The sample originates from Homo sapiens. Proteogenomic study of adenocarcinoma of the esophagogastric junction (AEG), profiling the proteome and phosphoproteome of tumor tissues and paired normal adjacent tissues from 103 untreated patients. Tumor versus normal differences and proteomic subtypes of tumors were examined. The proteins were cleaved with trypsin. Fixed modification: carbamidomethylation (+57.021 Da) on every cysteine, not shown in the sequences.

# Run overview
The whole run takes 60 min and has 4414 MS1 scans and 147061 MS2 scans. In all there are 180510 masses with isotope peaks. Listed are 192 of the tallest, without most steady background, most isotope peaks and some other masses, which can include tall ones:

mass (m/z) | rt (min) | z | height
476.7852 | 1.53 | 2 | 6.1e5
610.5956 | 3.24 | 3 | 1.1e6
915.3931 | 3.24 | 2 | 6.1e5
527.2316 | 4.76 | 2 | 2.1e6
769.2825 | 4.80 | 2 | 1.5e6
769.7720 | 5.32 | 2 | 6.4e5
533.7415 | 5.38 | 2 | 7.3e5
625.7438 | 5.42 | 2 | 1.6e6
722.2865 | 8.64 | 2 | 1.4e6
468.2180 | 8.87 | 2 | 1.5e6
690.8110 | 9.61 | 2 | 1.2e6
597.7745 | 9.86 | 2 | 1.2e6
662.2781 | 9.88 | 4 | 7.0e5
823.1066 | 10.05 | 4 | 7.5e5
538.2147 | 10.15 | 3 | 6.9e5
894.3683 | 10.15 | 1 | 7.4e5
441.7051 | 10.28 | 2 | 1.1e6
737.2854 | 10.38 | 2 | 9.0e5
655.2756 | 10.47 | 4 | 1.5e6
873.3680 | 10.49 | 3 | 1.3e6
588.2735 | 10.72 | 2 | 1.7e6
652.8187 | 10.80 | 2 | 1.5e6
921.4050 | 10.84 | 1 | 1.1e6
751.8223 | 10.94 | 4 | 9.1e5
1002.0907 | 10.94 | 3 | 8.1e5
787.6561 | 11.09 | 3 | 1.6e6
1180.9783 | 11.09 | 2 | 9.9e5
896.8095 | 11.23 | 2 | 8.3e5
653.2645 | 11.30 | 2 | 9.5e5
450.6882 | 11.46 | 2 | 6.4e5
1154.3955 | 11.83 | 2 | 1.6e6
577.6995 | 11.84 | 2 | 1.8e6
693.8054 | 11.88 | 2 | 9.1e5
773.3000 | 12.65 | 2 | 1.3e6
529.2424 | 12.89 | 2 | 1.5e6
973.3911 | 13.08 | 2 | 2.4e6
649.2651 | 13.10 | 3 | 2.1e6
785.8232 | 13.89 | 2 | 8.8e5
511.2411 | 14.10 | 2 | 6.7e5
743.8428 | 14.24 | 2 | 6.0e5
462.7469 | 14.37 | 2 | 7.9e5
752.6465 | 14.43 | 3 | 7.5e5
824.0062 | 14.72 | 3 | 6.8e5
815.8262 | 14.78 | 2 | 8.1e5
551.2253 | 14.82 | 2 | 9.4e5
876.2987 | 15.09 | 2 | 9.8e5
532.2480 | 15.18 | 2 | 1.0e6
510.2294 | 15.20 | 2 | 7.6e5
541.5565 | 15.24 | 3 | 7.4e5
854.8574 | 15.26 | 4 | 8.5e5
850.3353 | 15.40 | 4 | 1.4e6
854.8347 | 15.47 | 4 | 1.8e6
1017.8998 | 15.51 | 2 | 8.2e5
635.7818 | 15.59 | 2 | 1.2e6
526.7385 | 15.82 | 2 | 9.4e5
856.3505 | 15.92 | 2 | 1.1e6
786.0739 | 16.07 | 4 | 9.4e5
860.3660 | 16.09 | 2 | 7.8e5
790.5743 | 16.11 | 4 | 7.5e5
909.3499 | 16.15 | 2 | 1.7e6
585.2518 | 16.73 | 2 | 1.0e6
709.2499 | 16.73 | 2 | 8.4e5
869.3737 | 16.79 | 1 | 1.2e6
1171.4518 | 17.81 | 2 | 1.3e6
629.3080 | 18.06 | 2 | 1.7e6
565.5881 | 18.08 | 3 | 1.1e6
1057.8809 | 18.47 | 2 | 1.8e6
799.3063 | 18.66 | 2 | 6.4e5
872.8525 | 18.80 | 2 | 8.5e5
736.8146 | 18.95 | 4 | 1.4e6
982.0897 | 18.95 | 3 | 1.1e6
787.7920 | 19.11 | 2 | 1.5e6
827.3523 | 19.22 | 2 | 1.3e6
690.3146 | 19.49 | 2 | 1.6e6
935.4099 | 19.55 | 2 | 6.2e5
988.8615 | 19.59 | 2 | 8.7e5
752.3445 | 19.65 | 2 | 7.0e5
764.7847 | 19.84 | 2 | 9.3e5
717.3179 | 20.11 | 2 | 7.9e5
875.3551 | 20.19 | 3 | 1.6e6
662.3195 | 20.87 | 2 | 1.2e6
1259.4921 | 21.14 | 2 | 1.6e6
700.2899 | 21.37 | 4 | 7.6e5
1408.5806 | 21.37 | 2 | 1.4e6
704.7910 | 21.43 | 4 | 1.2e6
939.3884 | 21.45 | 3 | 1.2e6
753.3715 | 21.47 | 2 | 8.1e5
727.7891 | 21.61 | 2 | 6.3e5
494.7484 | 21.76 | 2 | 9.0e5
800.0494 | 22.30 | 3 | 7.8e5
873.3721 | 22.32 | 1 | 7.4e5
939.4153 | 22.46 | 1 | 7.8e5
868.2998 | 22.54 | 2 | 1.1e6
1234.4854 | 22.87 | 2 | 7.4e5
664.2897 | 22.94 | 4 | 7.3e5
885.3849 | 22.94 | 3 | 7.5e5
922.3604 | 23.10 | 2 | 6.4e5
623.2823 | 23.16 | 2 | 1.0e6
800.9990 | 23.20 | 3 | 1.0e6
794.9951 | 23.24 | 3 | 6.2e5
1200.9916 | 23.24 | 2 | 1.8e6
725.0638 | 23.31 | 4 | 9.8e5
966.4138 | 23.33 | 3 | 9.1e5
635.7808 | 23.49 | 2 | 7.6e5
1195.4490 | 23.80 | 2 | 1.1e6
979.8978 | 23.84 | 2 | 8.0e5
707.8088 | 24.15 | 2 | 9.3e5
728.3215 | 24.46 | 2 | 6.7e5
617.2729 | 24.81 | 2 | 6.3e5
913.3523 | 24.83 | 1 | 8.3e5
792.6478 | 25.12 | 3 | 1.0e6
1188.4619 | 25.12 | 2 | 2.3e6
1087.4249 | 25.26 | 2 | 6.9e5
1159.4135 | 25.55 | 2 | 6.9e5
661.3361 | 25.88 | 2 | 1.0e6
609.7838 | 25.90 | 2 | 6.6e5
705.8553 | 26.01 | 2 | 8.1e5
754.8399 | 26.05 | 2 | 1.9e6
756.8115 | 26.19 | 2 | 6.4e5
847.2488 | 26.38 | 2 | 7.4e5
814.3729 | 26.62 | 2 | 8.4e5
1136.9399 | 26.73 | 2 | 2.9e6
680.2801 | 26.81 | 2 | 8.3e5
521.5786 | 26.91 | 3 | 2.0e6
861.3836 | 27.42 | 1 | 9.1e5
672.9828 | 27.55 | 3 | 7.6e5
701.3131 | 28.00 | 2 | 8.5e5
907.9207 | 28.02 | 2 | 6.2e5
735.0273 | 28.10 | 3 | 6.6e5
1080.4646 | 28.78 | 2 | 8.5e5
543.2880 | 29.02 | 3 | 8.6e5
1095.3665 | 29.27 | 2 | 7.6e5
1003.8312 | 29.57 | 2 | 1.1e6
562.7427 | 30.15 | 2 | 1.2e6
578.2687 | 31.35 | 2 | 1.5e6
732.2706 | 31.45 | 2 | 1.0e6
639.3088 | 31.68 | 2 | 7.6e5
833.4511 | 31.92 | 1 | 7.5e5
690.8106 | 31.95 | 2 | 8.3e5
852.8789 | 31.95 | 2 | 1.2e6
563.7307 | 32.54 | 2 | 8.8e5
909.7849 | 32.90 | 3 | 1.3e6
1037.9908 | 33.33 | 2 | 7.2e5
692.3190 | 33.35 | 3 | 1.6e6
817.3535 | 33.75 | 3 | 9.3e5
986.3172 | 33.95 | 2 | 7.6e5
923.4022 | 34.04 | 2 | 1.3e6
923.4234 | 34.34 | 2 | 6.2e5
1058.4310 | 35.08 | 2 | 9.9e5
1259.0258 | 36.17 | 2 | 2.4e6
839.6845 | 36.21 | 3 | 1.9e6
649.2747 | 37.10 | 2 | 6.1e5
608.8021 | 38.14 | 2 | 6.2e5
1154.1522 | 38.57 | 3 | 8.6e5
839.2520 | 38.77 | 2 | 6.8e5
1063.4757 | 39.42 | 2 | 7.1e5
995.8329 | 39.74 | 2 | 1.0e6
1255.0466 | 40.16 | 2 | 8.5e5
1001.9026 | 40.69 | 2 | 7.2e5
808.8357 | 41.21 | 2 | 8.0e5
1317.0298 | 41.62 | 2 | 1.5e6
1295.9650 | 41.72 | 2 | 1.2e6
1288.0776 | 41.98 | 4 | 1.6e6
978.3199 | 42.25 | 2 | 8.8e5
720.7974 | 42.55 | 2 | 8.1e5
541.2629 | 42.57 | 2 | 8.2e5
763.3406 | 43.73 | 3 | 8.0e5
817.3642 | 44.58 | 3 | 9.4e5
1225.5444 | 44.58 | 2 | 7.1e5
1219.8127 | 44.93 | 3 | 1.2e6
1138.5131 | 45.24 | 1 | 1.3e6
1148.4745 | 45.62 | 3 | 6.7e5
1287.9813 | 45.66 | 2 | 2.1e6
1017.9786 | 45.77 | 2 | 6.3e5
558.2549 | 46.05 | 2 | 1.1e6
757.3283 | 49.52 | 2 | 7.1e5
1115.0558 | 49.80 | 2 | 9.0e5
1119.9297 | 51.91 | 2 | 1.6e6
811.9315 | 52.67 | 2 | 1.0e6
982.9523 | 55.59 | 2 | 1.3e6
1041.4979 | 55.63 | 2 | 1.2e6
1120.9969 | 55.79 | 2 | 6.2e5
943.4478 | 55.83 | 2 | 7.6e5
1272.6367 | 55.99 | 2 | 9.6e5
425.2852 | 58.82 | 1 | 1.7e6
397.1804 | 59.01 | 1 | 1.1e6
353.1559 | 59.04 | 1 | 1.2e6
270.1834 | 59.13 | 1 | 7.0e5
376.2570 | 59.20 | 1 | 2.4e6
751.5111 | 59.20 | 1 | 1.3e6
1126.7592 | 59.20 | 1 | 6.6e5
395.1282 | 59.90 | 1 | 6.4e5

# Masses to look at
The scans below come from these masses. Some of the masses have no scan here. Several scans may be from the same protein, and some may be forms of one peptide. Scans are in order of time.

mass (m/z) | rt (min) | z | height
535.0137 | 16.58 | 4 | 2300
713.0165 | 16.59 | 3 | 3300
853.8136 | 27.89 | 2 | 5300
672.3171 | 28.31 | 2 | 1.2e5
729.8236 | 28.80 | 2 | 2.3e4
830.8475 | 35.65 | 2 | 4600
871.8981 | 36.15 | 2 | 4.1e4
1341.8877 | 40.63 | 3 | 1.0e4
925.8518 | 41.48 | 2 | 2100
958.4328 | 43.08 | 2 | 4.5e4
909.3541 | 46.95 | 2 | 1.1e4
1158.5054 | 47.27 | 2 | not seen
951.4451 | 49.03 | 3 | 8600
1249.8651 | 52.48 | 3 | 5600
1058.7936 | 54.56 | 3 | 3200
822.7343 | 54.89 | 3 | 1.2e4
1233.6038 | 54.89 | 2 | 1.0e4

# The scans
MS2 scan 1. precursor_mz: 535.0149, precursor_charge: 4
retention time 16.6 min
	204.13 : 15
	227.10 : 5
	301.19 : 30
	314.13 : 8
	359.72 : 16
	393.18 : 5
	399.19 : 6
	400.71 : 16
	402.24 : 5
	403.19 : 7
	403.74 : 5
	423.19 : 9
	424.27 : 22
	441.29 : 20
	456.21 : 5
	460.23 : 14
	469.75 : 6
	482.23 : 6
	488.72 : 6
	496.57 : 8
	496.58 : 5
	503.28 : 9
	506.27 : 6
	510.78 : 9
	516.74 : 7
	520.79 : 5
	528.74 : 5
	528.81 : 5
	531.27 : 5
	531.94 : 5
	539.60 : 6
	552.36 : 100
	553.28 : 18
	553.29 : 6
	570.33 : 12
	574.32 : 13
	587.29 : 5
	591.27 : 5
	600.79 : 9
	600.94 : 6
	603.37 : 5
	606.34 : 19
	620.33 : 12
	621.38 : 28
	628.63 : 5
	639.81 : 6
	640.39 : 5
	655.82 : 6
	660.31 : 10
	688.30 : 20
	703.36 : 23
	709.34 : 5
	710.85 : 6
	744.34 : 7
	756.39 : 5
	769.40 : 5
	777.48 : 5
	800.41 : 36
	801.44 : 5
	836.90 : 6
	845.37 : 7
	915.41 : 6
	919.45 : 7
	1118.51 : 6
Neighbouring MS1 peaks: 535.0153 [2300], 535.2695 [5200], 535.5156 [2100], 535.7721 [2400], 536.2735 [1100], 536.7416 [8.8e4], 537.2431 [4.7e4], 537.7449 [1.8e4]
Top candidate: RPLGKS[Phospho]PSEPAHPEATTPGK, high
From: MPN domain-containing protein (MPND, Q8N594)
Peaks accounted for:
ion	m/z
y2+	204.13
y3+	301.19
y5+	503.28
y6+	574.32
y7+	703.36
y8+	800.41
y8++	400.71
y11++	553.28
y18+++	628.63
b4+	424.27
b5+	552.36
b9++	516.74
b11++	600.79
y9-H2O+	919.45
y9-H2O++	460.23
y17-H3PO4++	836.90
b6-H3PO4+	621.38
b7-H3PO4++	359.72
b12-H3PO4++	620.33
b12-H2O++	660.31
b13-NH3++	709.34
internal PSE	314.13

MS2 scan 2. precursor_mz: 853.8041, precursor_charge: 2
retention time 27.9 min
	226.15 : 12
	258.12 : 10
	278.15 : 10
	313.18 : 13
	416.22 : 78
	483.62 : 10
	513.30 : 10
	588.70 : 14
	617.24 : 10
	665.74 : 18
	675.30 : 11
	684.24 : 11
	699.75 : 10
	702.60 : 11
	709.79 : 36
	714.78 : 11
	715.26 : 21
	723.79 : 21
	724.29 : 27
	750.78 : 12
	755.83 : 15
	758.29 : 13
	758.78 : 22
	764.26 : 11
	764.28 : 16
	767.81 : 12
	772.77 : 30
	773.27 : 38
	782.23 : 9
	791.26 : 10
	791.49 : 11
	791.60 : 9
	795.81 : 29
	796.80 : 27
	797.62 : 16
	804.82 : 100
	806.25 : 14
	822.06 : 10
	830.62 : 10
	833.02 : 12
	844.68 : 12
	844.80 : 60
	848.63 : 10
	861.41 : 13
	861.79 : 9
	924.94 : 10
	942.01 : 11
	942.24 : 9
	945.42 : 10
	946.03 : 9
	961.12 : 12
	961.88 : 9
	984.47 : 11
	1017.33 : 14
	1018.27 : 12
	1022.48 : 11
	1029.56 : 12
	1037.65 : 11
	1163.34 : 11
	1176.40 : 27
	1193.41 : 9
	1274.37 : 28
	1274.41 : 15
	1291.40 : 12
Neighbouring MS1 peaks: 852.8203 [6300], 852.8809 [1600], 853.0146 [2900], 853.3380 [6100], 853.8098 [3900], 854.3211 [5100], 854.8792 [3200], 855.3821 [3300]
Top candidate: QFS[Phospho]TAS[Phospho]DHEQPGVSG, low; alternatively QFST[Phospho]AS[Phospho]DHEQPGVSG, very low; alternatively QFS[Phospho]T[Phospho]ASDHEQPGVSG, very low
From: TBC1 domain family member 9B (TBC1D9B, Q66K14)
Peaks accounted for, assuming the first:
ion	m/z
y5+	416.22
b9+	1163.34
b10+	1291.40
b13++	772.77
b2-H2O+	258.12
b6-H3PO4+	684.24
b10-H3PO4+	1193.41
b10-NH3+	1274.37
b13-H3PO4++	723.79
b13-NH3++	764.26
prec-H3PO4++	804.82
prec-H2O++	844.80
b13-H3PO4++ 13C	724.29
b13++ 13C	773.27

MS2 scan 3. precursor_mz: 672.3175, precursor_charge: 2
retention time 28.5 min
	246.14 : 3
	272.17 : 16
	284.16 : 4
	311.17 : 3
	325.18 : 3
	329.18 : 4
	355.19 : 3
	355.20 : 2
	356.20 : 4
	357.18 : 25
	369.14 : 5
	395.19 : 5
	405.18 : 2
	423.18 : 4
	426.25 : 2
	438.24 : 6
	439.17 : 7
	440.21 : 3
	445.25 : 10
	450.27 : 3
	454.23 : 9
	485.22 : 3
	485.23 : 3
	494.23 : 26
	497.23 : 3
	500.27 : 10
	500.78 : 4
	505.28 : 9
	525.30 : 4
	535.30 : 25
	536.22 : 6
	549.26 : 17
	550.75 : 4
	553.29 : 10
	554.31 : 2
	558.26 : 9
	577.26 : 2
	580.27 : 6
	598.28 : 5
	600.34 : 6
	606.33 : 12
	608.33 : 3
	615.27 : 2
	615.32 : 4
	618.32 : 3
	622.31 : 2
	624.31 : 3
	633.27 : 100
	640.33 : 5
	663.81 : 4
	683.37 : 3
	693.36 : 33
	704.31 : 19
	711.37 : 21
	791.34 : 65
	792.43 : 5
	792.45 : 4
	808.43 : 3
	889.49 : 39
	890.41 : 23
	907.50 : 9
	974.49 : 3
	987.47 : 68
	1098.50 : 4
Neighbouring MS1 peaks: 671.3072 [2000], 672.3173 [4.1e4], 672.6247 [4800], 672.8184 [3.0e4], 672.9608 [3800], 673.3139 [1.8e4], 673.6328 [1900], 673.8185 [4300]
Top candidate: LDQPVSAPPS[Phospho]PR, very high
From: Coiled-coil domain-containing protein 6 (CCDC6, Q16204)
Peaks accounted for:
ion	m/z
y2+	272.17
y3+	439.17
y4+	536.22
y5+	633.27
y6+	704.31
y7+	791.34
y8+	890.41
y9+	987.47
y9++	494.23
y10++	558.26
b3+	357.18
b4+	454.23
b5+	553.29
b6+	640.33
b7+	711.37
y4-H3PO4+	438.24
y5-H3PO4+	535.30
y5-H2O+	615.27
y6-H3PO4+	606.33
y8-H3PO4+	792.43
y9-H3PO4+	889.49
y9-H3PO4++	445.25
y9-H2O++	485.23
y10-NH3+	1098.50
y10-H2O++	549.26
b6-H2O+	622.31
b7-H2O+	693.36
b10-H3PO4+	974.49
a3+	329.18
a5+	525.30
a7+	683.37
prec-NH3++	663.81
internal PVS	284.16
internal DQPV	440.21

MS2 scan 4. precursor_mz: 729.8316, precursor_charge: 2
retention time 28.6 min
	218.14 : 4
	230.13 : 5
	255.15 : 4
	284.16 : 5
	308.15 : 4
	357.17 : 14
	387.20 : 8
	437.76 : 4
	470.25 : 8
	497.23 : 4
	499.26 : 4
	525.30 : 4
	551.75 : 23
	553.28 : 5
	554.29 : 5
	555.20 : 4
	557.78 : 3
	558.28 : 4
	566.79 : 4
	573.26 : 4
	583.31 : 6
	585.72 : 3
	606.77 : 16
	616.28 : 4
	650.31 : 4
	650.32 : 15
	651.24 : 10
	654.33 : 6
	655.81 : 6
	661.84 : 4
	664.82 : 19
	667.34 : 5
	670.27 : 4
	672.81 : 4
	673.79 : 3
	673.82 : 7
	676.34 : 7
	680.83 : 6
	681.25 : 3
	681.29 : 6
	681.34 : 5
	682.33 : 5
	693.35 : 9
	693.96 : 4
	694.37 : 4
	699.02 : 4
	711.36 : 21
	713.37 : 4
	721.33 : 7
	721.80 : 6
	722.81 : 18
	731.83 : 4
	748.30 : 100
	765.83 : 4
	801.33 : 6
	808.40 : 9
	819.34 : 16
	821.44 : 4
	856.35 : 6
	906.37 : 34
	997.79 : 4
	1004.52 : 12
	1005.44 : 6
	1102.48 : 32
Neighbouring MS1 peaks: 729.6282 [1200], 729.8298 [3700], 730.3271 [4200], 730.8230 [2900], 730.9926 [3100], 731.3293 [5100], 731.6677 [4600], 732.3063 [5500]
Against scan 3, the neutral mass is about 115.03 Da heavier. The peaks in common include scan 3's b3+ and b7+. Moved by the same mass: scan 3's y2+ to 387.20 (y3+ here), y4+ to 651.24 (y5+ here), y5+ to 748.30 (y6+ here), y6+ to 819.34 (y7+ here), y7+ to 906.37 (y8+ here).
Top candidate: LDQPVSAPPS[Phospho]PRD, very high
From: Coiled-coil domain-containing protein 6 (CCDC6, Q16204)
Peaks accounted for:
ion	m/z
y3+	387.20
y5+	651.24
y6+	748.30
y7+	819.34
y8+	906.37
y9+	1005.44
y10+	1102.48
y10++	551.75
b3+	357.17
b7+	711.36
y6-H3PO4+	650.32
y10-H3PO4+	1004.52
y11-H3PO4++	566.79
y11-H2O++	606.77
b7-H2O+	693.35

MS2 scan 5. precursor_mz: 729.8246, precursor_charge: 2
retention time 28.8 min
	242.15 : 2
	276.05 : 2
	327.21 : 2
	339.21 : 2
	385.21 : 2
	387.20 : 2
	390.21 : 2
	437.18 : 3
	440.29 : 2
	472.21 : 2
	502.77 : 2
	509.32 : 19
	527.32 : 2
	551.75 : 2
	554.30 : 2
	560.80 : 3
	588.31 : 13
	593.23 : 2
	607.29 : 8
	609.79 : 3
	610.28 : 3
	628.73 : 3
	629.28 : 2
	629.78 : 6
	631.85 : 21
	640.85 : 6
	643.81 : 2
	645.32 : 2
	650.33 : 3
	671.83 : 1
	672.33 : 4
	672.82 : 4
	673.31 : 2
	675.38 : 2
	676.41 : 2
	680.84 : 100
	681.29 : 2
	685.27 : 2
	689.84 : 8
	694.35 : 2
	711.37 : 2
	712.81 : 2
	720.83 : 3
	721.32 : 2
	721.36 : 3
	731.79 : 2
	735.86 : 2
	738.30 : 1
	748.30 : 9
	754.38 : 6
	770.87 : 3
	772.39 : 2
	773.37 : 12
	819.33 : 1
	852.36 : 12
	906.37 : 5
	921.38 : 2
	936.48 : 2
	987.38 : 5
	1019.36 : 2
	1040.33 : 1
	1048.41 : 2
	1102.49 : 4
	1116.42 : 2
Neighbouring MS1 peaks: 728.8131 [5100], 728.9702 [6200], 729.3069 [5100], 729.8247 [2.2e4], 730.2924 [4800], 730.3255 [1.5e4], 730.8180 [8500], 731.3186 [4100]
Same precursor as scan 4 and at about the same time. The peaks in common include that scan's b7+, y3+, y6+, y7+, y8+, y10+ and y10++.
Top candidate: LDQPVSAPPS[Phospho]PRD, low
From: Coiled-coil domain-containing protein 6 (CCDC6, Q16204), if the peptide is right
Peaks accounted for:
ion	m/z
y3+	387.20
y6+	748.30
y7+	819.33
y8+	906.37
y10+	1102.49
y10++	551.75
b7+	711.37
y6-H3PO4+	650.33
y7-H3PO4+	721.36
b7-NH3+	694.35
prec-H3PO4++	680.84
prec-H2O++	720.83
prec-NH3++	721.32

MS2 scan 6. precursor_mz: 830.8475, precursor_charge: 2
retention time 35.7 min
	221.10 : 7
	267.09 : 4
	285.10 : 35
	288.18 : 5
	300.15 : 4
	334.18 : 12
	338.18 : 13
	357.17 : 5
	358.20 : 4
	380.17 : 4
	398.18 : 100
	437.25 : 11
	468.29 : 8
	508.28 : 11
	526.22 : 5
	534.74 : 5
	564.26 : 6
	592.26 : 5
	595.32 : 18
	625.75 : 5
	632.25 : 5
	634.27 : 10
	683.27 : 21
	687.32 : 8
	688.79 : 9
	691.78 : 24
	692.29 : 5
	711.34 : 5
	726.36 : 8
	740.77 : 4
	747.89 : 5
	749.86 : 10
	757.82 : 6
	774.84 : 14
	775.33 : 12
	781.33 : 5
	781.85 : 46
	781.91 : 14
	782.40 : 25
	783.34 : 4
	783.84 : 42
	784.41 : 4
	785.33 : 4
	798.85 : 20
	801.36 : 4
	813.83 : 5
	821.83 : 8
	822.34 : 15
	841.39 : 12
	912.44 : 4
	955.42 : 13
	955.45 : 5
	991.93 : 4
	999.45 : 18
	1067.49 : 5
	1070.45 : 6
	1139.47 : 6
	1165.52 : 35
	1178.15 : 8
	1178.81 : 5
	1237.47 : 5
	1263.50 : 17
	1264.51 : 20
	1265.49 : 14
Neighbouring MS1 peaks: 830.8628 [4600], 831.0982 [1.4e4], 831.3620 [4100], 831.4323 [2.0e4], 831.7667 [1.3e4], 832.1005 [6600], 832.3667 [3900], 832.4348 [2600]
Top candidate: M[Oxidation]HLPS[Phospho]PTDSNFYR, very high
From: Epidermal growth factor receptor (EGFR, P00533)
Peaks accounted for:
ion	m/z
y2+	338.18
y8+	999.45
y10+	1263.50
y10++	632.25
y11++	688.79
b2+	285.10
b3+	398.18
y6-H2O+	783.34
y9-H3PO4++	534.74
y10-H3PO4+	1165.52
b2-H2O+	267.09
b3-CH4SO+	334.18
b3-H2O+	380.17
b5-H3PO4+	564.26
prec-H3PO4++	781.85
prec-CH4SO++	798.85
prec-H2O++	821.83
prec-NH3++	822.34
y10+ 13C	1264.51

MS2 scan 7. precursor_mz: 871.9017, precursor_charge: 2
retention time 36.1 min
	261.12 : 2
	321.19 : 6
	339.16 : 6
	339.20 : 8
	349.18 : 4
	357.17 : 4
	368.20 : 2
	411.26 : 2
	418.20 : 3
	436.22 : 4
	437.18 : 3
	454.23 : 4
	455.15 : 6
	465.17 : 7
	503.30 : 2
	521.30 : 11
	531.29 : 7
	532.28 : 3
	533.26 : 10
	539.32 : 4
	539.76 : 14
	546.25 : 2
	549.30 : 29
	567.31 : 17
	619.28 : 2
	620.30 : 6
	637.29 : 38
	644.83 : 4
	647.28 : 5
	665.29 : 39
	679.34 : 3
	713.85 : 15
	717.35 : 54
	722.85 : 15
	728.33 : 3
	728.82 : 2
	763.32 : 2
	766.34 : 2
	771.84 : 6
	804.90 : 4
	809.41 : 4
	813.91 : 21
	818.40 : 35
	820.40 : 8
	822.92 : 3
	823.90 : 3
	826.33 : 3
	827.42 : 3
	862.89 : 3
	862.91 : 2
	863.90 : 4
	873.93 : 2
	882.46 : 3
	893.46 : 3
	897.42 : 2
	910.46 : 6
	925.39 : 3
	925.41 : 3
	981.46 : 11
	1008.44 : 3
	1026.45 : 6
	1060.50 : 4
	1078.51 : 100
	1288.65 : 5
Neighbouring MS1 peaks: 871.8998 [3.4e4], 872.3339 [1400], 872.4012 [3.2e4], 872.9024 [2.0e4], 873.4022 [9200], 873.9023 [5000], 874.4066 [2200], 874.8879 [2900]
Top candidate: TVSS[Phospho]PIPYTPSPSSSR, very high
From: Coiled-coil domain-containing protein 6 (CCDC6, Q16204)
Peaks accounted for:
ion	m/z
y3+	349.18
y4+	436.22
y5+	533.26
y6+	620.30
y7+	717.35
y8+	818.40
y9+	981.46
y10+	1078.51
y10++	539.76
y12+	1288.65
y12++	644.83
y13++	728.33
y14++	771.84
b4+	455.15
b6+	665.29
b8+	925.41
b9+	1026.45
y4-H2O+	418.20
y10-H2O+	1060.50
y13-H3PO4++	679.34
y14-H3PO4++	722.85
y14-NH3++	763.32
b4-H3PO4+	357.17
b5-H3PO4+	454.23
b6-H3PO4+	567.31
b6-H2O+	647.28
b8-H3PO4+	827.42
b9-H2O+	1008.44
a6+	637.29
prec-H3PO4++	822.92
prec-H2O++	862.89
internal PY	261.12
internal SS[Phospho]PI	465.17
internal PYTPS	546.25

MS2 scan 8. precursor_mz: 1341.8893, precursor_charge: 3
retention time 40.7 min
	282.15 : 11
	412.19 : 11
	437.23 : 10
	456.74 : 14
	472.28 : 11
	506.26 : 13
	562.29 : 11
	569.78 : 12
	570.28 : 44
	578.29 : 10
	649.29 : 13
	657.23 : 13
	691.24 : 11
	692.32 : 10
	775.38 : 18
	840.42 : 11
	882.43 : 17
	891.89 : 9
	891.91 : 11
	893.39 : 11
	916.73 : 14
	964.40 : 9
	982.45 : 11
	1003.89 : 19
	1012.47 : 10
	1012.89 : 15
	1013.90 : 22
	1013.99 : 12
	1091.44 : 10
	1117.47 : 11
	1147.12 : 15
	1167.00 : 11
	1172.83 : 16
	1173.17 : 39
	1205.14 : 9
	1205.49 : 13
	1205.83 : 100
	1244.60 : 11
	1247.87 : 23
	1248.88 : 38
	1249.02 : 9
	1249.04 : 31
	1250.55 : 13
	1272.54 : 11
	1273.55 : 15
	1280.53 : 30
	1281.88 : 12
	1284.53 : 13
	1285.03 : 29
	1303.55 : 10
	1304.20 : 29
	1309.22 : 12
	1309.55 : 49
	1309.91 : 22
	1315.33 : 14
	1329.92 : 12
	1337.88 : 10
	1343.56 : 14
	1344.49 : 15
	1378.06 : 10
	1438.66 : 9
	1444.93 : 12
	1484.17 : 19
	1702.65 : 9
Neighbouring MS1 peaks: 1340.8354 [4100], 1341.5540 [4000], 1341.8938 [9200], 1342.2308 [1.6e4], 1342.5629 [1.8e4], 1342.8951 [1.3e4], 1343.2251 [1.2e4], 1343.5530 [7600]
Top candidate: [Acetyl]-AAPEPLS[Phospho]PAGGAGEEAPEEDEDEAEAEDPERPNAGAGGGR, low
From: MPN domain-containing protein (MPND, Q8N594), if the peptide is right
Peaks accounted for:
ion	m/z
y10++	456.74
y12++	569.78
y18++	891.91
y24++	1249.02
y25++	1284.53
y38+++	1280.53
y39+++	1304.20
b3+	282.15
b14-H2O+	1309.55
prec-H3PO4+++	1309.22
y25++ 13C	1285.03

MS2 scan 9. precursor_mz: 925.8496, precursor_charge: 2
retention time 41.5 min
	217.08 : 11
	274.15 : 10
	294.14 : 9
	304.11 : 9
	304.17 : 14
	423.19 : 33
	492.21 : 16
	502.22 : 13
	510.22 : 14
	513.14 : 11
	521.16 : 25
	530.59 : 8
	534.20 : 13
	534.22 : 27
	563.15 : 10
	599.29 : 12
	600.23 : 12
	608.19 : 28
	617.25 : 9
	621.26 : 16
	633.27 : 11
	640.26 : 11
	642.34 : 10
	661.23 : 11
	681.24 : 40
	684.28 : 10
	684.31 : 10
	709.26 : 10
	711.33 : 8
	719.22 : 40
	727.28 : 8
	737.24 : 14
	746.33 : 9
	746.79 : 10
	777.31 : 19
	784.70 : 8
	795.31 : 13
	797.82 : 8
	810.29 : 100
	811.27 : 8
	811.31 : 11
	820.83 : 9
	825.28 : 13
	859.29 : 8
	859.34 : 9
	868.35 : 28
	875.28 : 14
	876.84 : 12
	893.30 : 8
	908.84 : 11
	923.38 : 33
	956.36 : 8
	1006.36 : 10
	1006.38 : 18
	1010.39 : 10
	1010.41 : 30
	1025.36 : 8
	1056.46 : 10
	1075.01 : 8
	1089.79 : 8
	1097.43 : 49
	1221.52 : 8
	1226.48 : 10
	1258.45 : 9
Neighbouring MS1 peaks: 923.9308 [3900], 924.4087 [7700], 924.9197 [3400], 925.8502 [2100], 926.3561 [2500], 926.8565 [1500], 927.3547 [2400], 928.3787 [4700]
Top candidate: QLS[Phospho]ESESSLEM[Oxidation]DDER, moderate; alternatively QLSES[Phospho]ESSLEM[Oxidation]DDER, very low
From: Coiled-coil domain-containing protein 6 (CCDC6, Q16204)
Peaks accounted for, assuming the first:
ion	m/z
y4+	534.22
y5+	681.24
y6+	810.29
y7+	923.38
y8+	1010.41
y9+	1097.43
y10+	1226.48
b4-NH3+	521.16
b5-NH3+	608.19
b6-NH3+	737.24
internal SES	304.11

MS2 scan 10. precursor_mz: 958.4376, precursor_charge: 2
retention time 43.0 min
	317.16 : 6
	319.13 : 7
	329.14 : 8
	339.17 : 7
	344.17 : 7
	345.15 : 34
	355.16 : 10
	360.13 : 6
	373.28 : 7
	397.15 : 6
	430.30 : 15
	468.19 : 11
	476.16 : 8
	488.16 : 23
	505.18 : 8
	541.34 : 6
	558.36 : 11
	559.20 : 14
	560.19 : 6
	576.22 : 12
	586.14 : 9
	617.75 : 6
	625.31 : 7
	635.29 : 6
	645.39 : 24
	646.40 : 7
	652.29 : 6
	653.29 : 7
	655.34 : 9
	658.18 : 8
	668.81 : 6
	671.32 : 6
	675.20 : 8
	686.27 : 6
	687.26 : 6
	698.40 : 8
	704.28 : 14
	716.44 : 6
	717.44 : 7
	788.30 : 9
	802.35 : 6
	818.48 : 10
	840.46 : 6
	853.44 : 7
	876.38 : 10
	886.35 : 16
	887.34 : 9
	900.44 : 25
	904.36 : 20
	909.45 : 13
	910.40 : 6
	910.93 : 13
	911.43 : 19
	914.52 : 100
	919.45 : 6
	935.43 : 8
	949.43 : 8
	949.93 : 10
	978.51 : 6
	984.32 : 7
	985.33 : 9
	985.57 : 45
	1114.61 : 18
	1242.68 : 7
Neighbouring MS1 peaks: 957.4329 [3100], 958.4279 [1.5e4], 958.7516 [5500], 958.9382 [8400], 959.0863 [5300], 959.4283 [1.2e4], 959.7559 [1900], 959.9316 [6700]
Top candidate: QS[Phospho]FCAQEAPTASQGLLK, very high
From: TBC1 domain family member 9B (TBC1D9B, Q66K14)
Peaks accounted for:
ion	m/z
y3+	373.28
y4+	430.30
y5+	558.36
y6+	645.39
y7+	716.44
y9+	914.52
y10+	985.57
y11+	1114.61
y12+	1242.68
y5-NH3+	541.34
b3-H3PO4+	345.15
b4-H3PO4+	505.18
b4-NH3+	586.14
b5-H3PO4+	576.22
b6-H3PO4+	704.28
b8-H3PO4+	904.36
b8-H2O+	984.32
prec-H3PO4++	909.45
prec-H2O++	949.43
prec-NH3++	949.93
internal CAQ	360.13

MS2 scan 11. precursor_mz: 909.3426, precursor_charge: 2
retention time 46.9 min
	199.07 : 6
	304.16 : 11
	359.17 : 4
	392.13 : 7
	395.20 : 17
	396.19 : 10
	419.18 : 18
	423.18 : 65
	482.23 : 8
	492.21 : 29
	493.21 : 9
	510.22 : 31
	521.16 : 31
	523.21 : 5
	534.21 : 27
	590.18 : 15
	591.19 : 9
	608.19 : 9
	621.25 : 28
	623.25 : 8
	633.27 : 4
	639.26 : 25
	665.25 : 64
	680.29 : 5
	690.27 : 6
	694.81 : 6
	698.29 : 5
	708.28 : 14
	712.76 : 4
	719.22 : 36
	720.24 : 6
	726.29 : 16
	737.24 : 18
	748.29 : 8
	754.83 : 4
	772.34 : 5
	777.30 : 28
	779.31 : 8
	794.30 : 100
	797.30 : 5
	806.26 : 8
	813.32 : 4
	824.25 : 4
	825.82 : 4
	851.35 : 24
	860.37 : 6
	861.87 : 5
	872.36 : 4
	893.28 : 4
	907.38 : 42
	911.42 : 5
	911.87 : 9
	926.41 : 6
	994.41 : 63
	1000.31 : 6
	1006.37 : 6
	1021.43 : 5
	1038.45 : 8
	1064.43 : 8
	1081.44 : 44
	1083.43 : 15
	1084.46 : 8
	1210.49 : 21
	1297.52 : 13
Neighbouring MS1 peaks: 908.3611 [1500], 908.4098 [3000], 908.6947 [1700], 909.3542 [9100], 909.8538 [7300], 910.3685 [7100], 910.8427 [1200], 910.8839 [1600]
Top candidate: [Gln->pyro-Glu]-QLS[Phospho]ESESSLEMDDER, very high
From: Coiled-coil domain-containing protein 6 (CCDC6, Q16204)
Peaks accounted for:
ion	m/z
y2+	304.16
y3+	419.18
y4+	534.21
y5+	665.25
y6+	794.30
y7+	907.38
y8+	994.41
y9+	1081.44
y10+	1210.49
y11+	1297.52
b4+	521.16
b5+	608.19
b6+	737.24
y13-H3PO4++	748.29
b4-H3PO4+	423.18
b5-H3PO4+	510.22
b5-H2O+	590.18
b6-H3PO4+	639.26
b6-H2O+	719.22
b7-H3PO4+	726.29
b7-H2O+	806.26
b8-H3PO4+	813.32
b8-H2O+	893.28
b9-H3PO4+	926.41
b9-H2O+	1006.37

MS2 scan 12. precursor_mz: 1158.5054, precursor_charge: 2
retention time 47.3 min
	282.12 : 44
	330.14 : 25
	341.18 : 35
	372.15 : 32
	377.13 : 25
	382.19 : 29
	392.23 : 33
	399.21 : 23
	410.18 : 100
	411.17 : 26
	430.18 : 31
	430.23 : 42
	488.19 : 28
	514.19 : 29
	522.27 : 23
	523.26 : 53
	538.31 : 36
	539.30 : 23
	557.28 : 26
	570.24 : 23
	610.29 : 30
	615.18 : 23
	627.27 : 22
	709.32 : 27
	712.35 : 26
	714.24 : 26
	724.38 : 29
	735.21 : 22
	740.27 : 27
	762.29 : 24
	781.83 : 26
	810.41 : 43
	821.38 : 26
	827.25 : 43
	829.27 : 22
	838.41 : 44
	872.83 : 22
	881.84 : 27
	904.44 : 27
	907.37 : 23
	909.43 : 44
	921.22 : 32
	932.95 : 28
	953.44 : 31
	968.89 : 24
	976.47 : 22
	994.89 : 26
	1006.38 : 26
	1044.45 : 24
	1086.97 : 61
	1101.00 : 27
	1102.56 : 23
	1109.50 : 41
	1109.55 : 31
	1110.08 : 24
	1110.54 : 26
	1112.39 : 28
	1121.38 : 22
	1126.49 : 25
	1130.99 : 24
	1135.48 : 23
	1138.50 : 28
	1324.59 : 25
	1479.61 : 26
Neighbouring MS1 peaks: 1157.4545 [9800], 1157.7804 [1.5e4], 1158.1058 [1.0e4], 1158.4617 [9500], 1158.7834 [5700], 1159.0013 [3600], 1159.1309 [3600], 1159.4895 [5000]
Top candidate: GSHQISLDNPDY[Phospho]QQDFFPK, high
From: Epidermal growth factor receptor (EGFR, P00533)
Peaks accounted for:
ion	m/z
y4+	538.31
b3+	282.12
b4+	410.18
b5+	523.26
b6+	610.29
b8+	838.41
b8-NH3+	821.38
a8+	810.41
prec-H3PO4++	1109.50

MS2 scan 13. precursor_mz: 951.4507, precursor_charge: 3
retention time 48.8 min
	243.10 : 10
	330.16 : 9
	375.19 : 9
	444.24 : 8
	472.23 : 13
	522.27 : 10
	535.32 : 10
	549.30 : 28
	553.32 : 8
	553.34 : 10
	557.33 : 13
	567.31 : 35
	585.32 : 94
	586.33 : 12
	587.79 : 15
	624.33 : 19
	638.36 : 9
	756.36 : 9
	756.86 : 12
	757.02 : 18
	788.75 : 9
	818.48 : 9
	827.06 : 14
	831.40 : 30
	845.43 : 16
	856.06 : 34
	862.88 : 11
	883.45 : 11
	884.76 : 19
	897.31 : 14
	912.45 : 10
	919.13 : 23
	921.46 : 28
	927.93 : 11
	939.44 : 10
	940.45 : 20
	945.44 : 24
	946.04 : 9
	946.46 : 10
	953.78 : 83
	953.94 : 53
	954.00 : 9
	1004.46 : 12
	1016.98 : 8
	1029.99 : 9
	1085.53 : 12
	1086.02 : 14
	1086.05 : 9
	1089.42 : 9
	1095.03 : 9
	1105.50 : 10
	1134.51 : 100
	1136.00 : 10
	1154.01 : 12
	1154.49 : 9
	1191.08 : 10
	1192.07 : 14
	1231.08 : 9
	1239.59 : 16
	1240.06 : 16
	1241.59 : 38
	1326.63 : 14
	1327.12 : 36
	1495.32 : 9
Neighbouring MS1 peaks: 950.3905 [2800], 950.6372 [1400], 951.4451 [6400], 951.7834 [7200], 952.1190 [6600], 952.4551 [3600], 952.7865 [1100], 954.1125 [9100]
Top candidate: TVSSPIPYTPSPSSSRPIS[Phospho]PGLSYASH, low; alternatively TVSSPIPYTPS[Phospho]PSSSRPISPGLSYASH, very low; alternatively TVSSPIPYTPSPSSS[Phospho]RPISPGLSYASH, very low
From: Coiled-coil domain-containing protein 6 (CCDC6, Q16204), if the peptide is right
Peaks accounted for, assuming the first:
ion	m/z
y8+	831.40
y18++	953.94
y19++	1004.46
y21++	1134.51
y22++	1191.08
y23++	1239.59
y25++	1326.63
b4+	375.19
b5+	472.23
b6+	585.32
b8+	845.43
y6-H2O++	330.16
y21-H3PO4++	1085.53
y23-NH3++	1231.08
b6-H2O+	567.31
a6+	557.33
prec-H2O+++	945.44
y25++ 13C	1327.12

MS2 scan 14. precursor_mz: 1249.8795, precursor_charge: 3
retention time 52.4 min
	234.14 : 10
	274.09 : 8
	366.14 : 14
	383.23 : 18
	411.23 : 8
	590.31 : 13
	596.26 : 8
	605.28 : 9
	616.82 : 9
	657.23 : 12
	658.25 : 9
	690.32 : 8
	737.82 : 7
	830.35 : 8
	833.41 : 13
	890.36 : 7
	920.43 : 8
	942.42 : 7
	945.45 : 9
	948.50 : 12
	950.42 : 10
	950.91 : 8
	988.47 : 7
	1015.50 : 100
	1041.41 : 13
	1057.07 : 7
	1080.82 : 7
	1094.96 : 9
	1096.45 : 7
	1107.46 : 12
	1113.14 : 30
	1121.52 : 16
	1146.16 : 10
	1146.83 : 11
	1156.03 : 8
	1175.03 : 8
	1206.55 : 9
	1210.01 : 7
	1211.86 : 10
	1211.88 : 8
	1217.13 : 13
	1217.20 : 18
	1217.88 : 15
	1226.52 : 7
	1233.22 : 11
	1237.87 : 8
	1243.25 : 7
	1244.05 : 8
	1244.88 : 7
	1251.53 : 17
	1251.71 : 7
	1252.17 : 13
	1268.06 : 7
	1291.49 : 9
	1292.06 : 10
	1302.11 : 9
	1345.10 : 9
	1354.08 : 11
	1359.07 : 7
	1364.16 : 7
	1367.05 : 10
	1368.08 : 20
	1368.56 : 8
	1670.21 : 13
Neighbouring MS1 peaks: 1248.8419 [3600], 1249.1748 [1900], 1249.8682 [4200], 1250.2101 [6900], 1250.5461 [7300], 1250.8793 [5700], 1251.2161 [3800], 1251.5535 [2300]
Top candidate: [Gln->pyro-Glu]-QSLVPAHPMAPPS[Phospho]PSTTSSNNNSSSSSNSGWDQLSK, very low; alternatively [Gln->pyro-Glu]-QSLVPAHPMAPPSPSTTSSNNNSS[Phospho]SSSNSGWDQLSK, very low; alternatively [Gln->pyro-Glu]-QSLVPAHPMAPPSPSTTSSNNNS[Phospho]SSSSNSGWDQLSK, very low; alternatively [Gln->pyro-Glu]-QSLVPAHPMAPPSPSTTSSNNNSSS[Phospho]SSNSGWDQLSK, very low
From: RNA-binding motif, single-stranded-interacting protein 1 (RBMS1, P29558), if the peptide is right
Peaks accounted for, assuming the first:
ion	m/z
y2+	234.14
y5+	590.31
y7+	833.41
y8+	920.43
y10+	1121.52
y26++	1367.05
y33+++	1146.16
b4+	411.23
b10+	1015.50
y11-NH3++	596.26
a4+	383.23
prec-H3PO4+++	1217.20
internal PAHPMA	605.28

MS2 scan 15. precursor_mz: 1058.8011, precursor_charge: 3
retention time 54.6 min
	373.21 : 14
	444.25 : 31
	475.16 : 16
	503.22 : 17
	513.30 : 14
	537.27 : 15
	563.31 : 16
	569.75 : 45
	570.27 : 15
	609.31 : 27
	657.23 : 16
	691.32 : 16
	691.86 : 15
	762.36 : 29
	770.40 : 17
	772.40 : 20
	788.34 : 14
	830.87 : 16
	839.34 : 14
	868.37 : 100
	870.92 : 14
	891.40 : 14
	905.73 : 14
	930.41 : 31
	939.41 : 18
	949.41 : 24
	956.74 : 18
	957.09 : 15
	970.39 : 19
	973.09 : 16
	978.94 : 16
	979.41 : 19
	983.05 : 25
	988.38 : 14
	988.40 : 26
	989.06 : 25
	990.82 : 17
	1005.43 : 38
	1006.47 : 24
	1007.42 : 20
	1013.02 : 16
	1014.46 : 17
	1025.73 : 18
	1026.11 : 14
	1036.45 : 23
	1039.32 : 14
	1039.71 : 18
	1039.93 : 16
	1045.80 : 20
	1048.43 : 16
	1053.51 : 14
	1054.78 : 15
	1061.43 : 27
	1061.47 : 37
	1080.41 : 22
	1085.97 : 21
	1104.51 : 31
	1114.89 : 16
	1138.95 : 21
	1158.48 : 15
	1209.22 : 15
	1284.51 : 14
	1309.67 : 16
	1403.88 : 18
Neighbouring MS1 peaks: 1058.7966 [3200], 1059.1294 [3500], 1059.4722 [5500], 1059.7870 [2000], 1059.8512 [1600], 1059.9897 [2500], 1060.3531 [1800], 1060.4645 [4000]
Top candidate: SVVSTGS[Phospho]LQCEDLADDTVLVGGEACSPTAR, low; alternatively S[Phospho]VVSTGSLQCEDLADDTVLVGGEACSPTAR, very low; alternatively SVVS[Phospho]TGSLQCEDLADDTVLVGGEACSPTAR, very low; alternatively SVVST[Phospho]GSLQCEDLADDTVLVGGEACSPTAR, very low
From: TBC1 domain family member 9B (TBC1D9B, Q66K14)
Peaks accounted for, assuming the first:
ion	m/z
y4+	444.25
y6+	691.32
y7+	762.36
y8+	891.40
y10+	1005.43
y10++	503.22
y11+	1104.51
y12++	609.31
b4+	373.21
b9+	939.41
y9-H2O+	930.41
y10-NH3+	988.40

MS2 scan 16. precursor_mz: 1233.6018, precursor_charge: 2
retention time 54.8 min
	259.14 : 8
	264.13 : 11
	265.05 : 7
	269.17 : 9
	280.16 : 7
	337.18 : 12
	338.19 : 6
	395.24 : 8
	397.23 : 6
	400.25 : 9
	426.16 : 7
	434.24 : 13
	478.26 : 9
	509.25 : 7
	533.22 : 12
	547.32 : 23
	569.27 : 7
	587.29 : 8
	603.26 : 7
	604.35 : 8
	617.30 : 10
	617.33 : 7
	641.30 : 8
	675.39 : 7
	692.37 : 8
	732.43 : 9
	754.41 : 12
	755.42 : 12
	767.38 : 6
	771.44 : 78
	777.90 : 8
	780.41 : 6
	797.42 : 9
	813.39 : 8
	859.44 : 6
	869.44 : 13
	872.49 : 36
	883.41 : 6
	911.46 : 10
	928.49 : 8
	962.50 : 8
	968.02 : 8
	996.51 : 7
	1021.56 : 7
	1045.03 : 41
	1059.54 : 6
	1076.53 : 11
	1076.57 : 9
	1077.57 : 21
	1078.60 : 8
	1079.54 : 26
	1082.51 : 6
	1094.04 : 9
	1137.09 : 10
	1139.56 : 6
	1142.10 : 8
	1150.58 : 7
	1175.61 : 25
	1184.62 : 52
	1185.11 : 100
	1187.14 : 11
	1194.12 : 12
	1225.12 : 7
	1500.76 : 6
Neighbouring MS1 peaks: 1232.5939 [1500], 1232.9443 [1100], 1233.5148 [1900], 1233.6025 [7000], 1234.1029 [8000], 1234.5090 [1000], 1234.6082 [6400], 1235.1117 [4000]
Top candidate: PIS[Phospho]PGLSYASHTVGFTPPTSLTR, high
From: Coiled-coil domain-containing protein 6 (CCDC6, Q16204)
Peaks accounted for:
ion	m/z
y7+	771.44
y8+	872.49
y10+	1076.57
y14+	1500.76
y17++	911.46
y18++	968.02
y19++	996.51
y20++	1045.03
y2-NH3+	259.14
y7-NH3+	754.41
y10-NH3+	1059.54
y15-NH3++	777.90
y16-NH3++	859.44
y21-H3PO4++	1079.54
b3-H3PO4+	280.16
b5-H3PO4+	434.24
b6-H3PO4+	547.32
b8-H3PO4+	797.42
prec-H3PO4++	1184.62
prec-H3PO4++ 13C	1185.11

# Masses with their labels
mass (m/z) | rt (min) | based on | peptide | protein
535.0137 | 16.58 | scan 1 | RPLGKS[Phospho]PSEPAHPEATTPGK | MPND
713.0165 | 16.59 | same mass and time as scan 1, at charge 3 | RPLGKS[Phospho]PSEPAHPEATTPGK | MPND
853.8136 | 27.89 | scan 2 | QFS[Phospho]TAS[Phospho]DHEQPGVSG (site uncertain) | TBC1D9B
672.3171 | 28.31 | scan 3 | LDQPVSAPPS[Phospho]PR | CCDC6
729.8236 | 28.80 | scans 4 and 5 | LDQPVSAPPS[Phospho]PRD | CCDC6
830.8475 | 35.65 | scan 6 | M[Oxidation]HLPS[Phospho]PTDSNFYR | EGFR
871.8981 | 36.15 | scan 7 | TVSS[Phospho]PIPYTPSPSSSR | CCDC6
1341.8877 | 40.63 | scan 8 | [Acetyl]-AAPEPLS[Phospho]PAGGAGEEAPEEDEDEAEAEDPERPNAGAGGGR (uncertain) | MPND, if the peptide is right
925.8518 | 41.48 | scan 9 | QLS[Phospho]ESESSLEM[Oxidation]DDER (site uncertain) | CCDC6
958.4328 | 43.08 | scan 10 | QS[Phospho]FCAQEAPTASQGLLK | TBC1D9B
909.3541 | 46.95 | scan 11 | [Gln->pyro-Glu]-QLS[Phospho]ESESSLEMDDER | CCDC6
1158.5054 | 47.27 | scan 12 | GSHQISLDNPDY[Phospho]QQDFFPK | EGFR
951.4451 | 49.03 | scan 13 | TVSSPIPYTPSPSSSRPIS[Phospho]PGLSYASH (uncertain) | CCDC6, if the peptide is right
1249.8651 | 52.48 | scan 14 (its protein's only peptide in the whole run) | [Gln->pyro-Glu]-QSLVPAHPMAPPS[Phospho]PSTTSSNNNSSSSSNSGWDQLSK (only a guess) | RBMS1, if the peptide is right (rests on one peptide)
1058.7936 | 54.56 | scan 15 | SVVSTGS[Phospho]LQCEDLADDTVLVGGEACSPTAR (site uncertain) | TBC1D9B
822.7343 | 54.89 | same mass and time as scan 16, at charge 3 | PIS[Phospho]PGLSYASHTVGFTPPTSLTR | CCDC6
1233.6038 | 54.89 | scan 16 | PIS[Phospho]PGLSYASHTVGFTPPTSLTR | CCDC6

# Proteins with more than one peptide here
- Scans 2, 10 and 15: 3 peptides of TBC1 domain family member 9B (TBC1D9B, Q66K14). These scans cover residues 441-457, 1158-1187 and 1236-1250 of its 1250 residues.
- Scans 3, 4, 7, 9, 11 and 16: 5 peptides of Coiled-coil domain-containing protein 6 (CCDC6, Q16204). These scans cover residues 235-247, 321-335 and 349-387 of its 474 residues. Scans 5 and 13 may belong here too.
- Scans 6 and 12: 2 peptides of Epidermal growth factor receptor (EGFR, P00533). These scans cover residues 987-999 and 1161-1179 of its 1210 residues.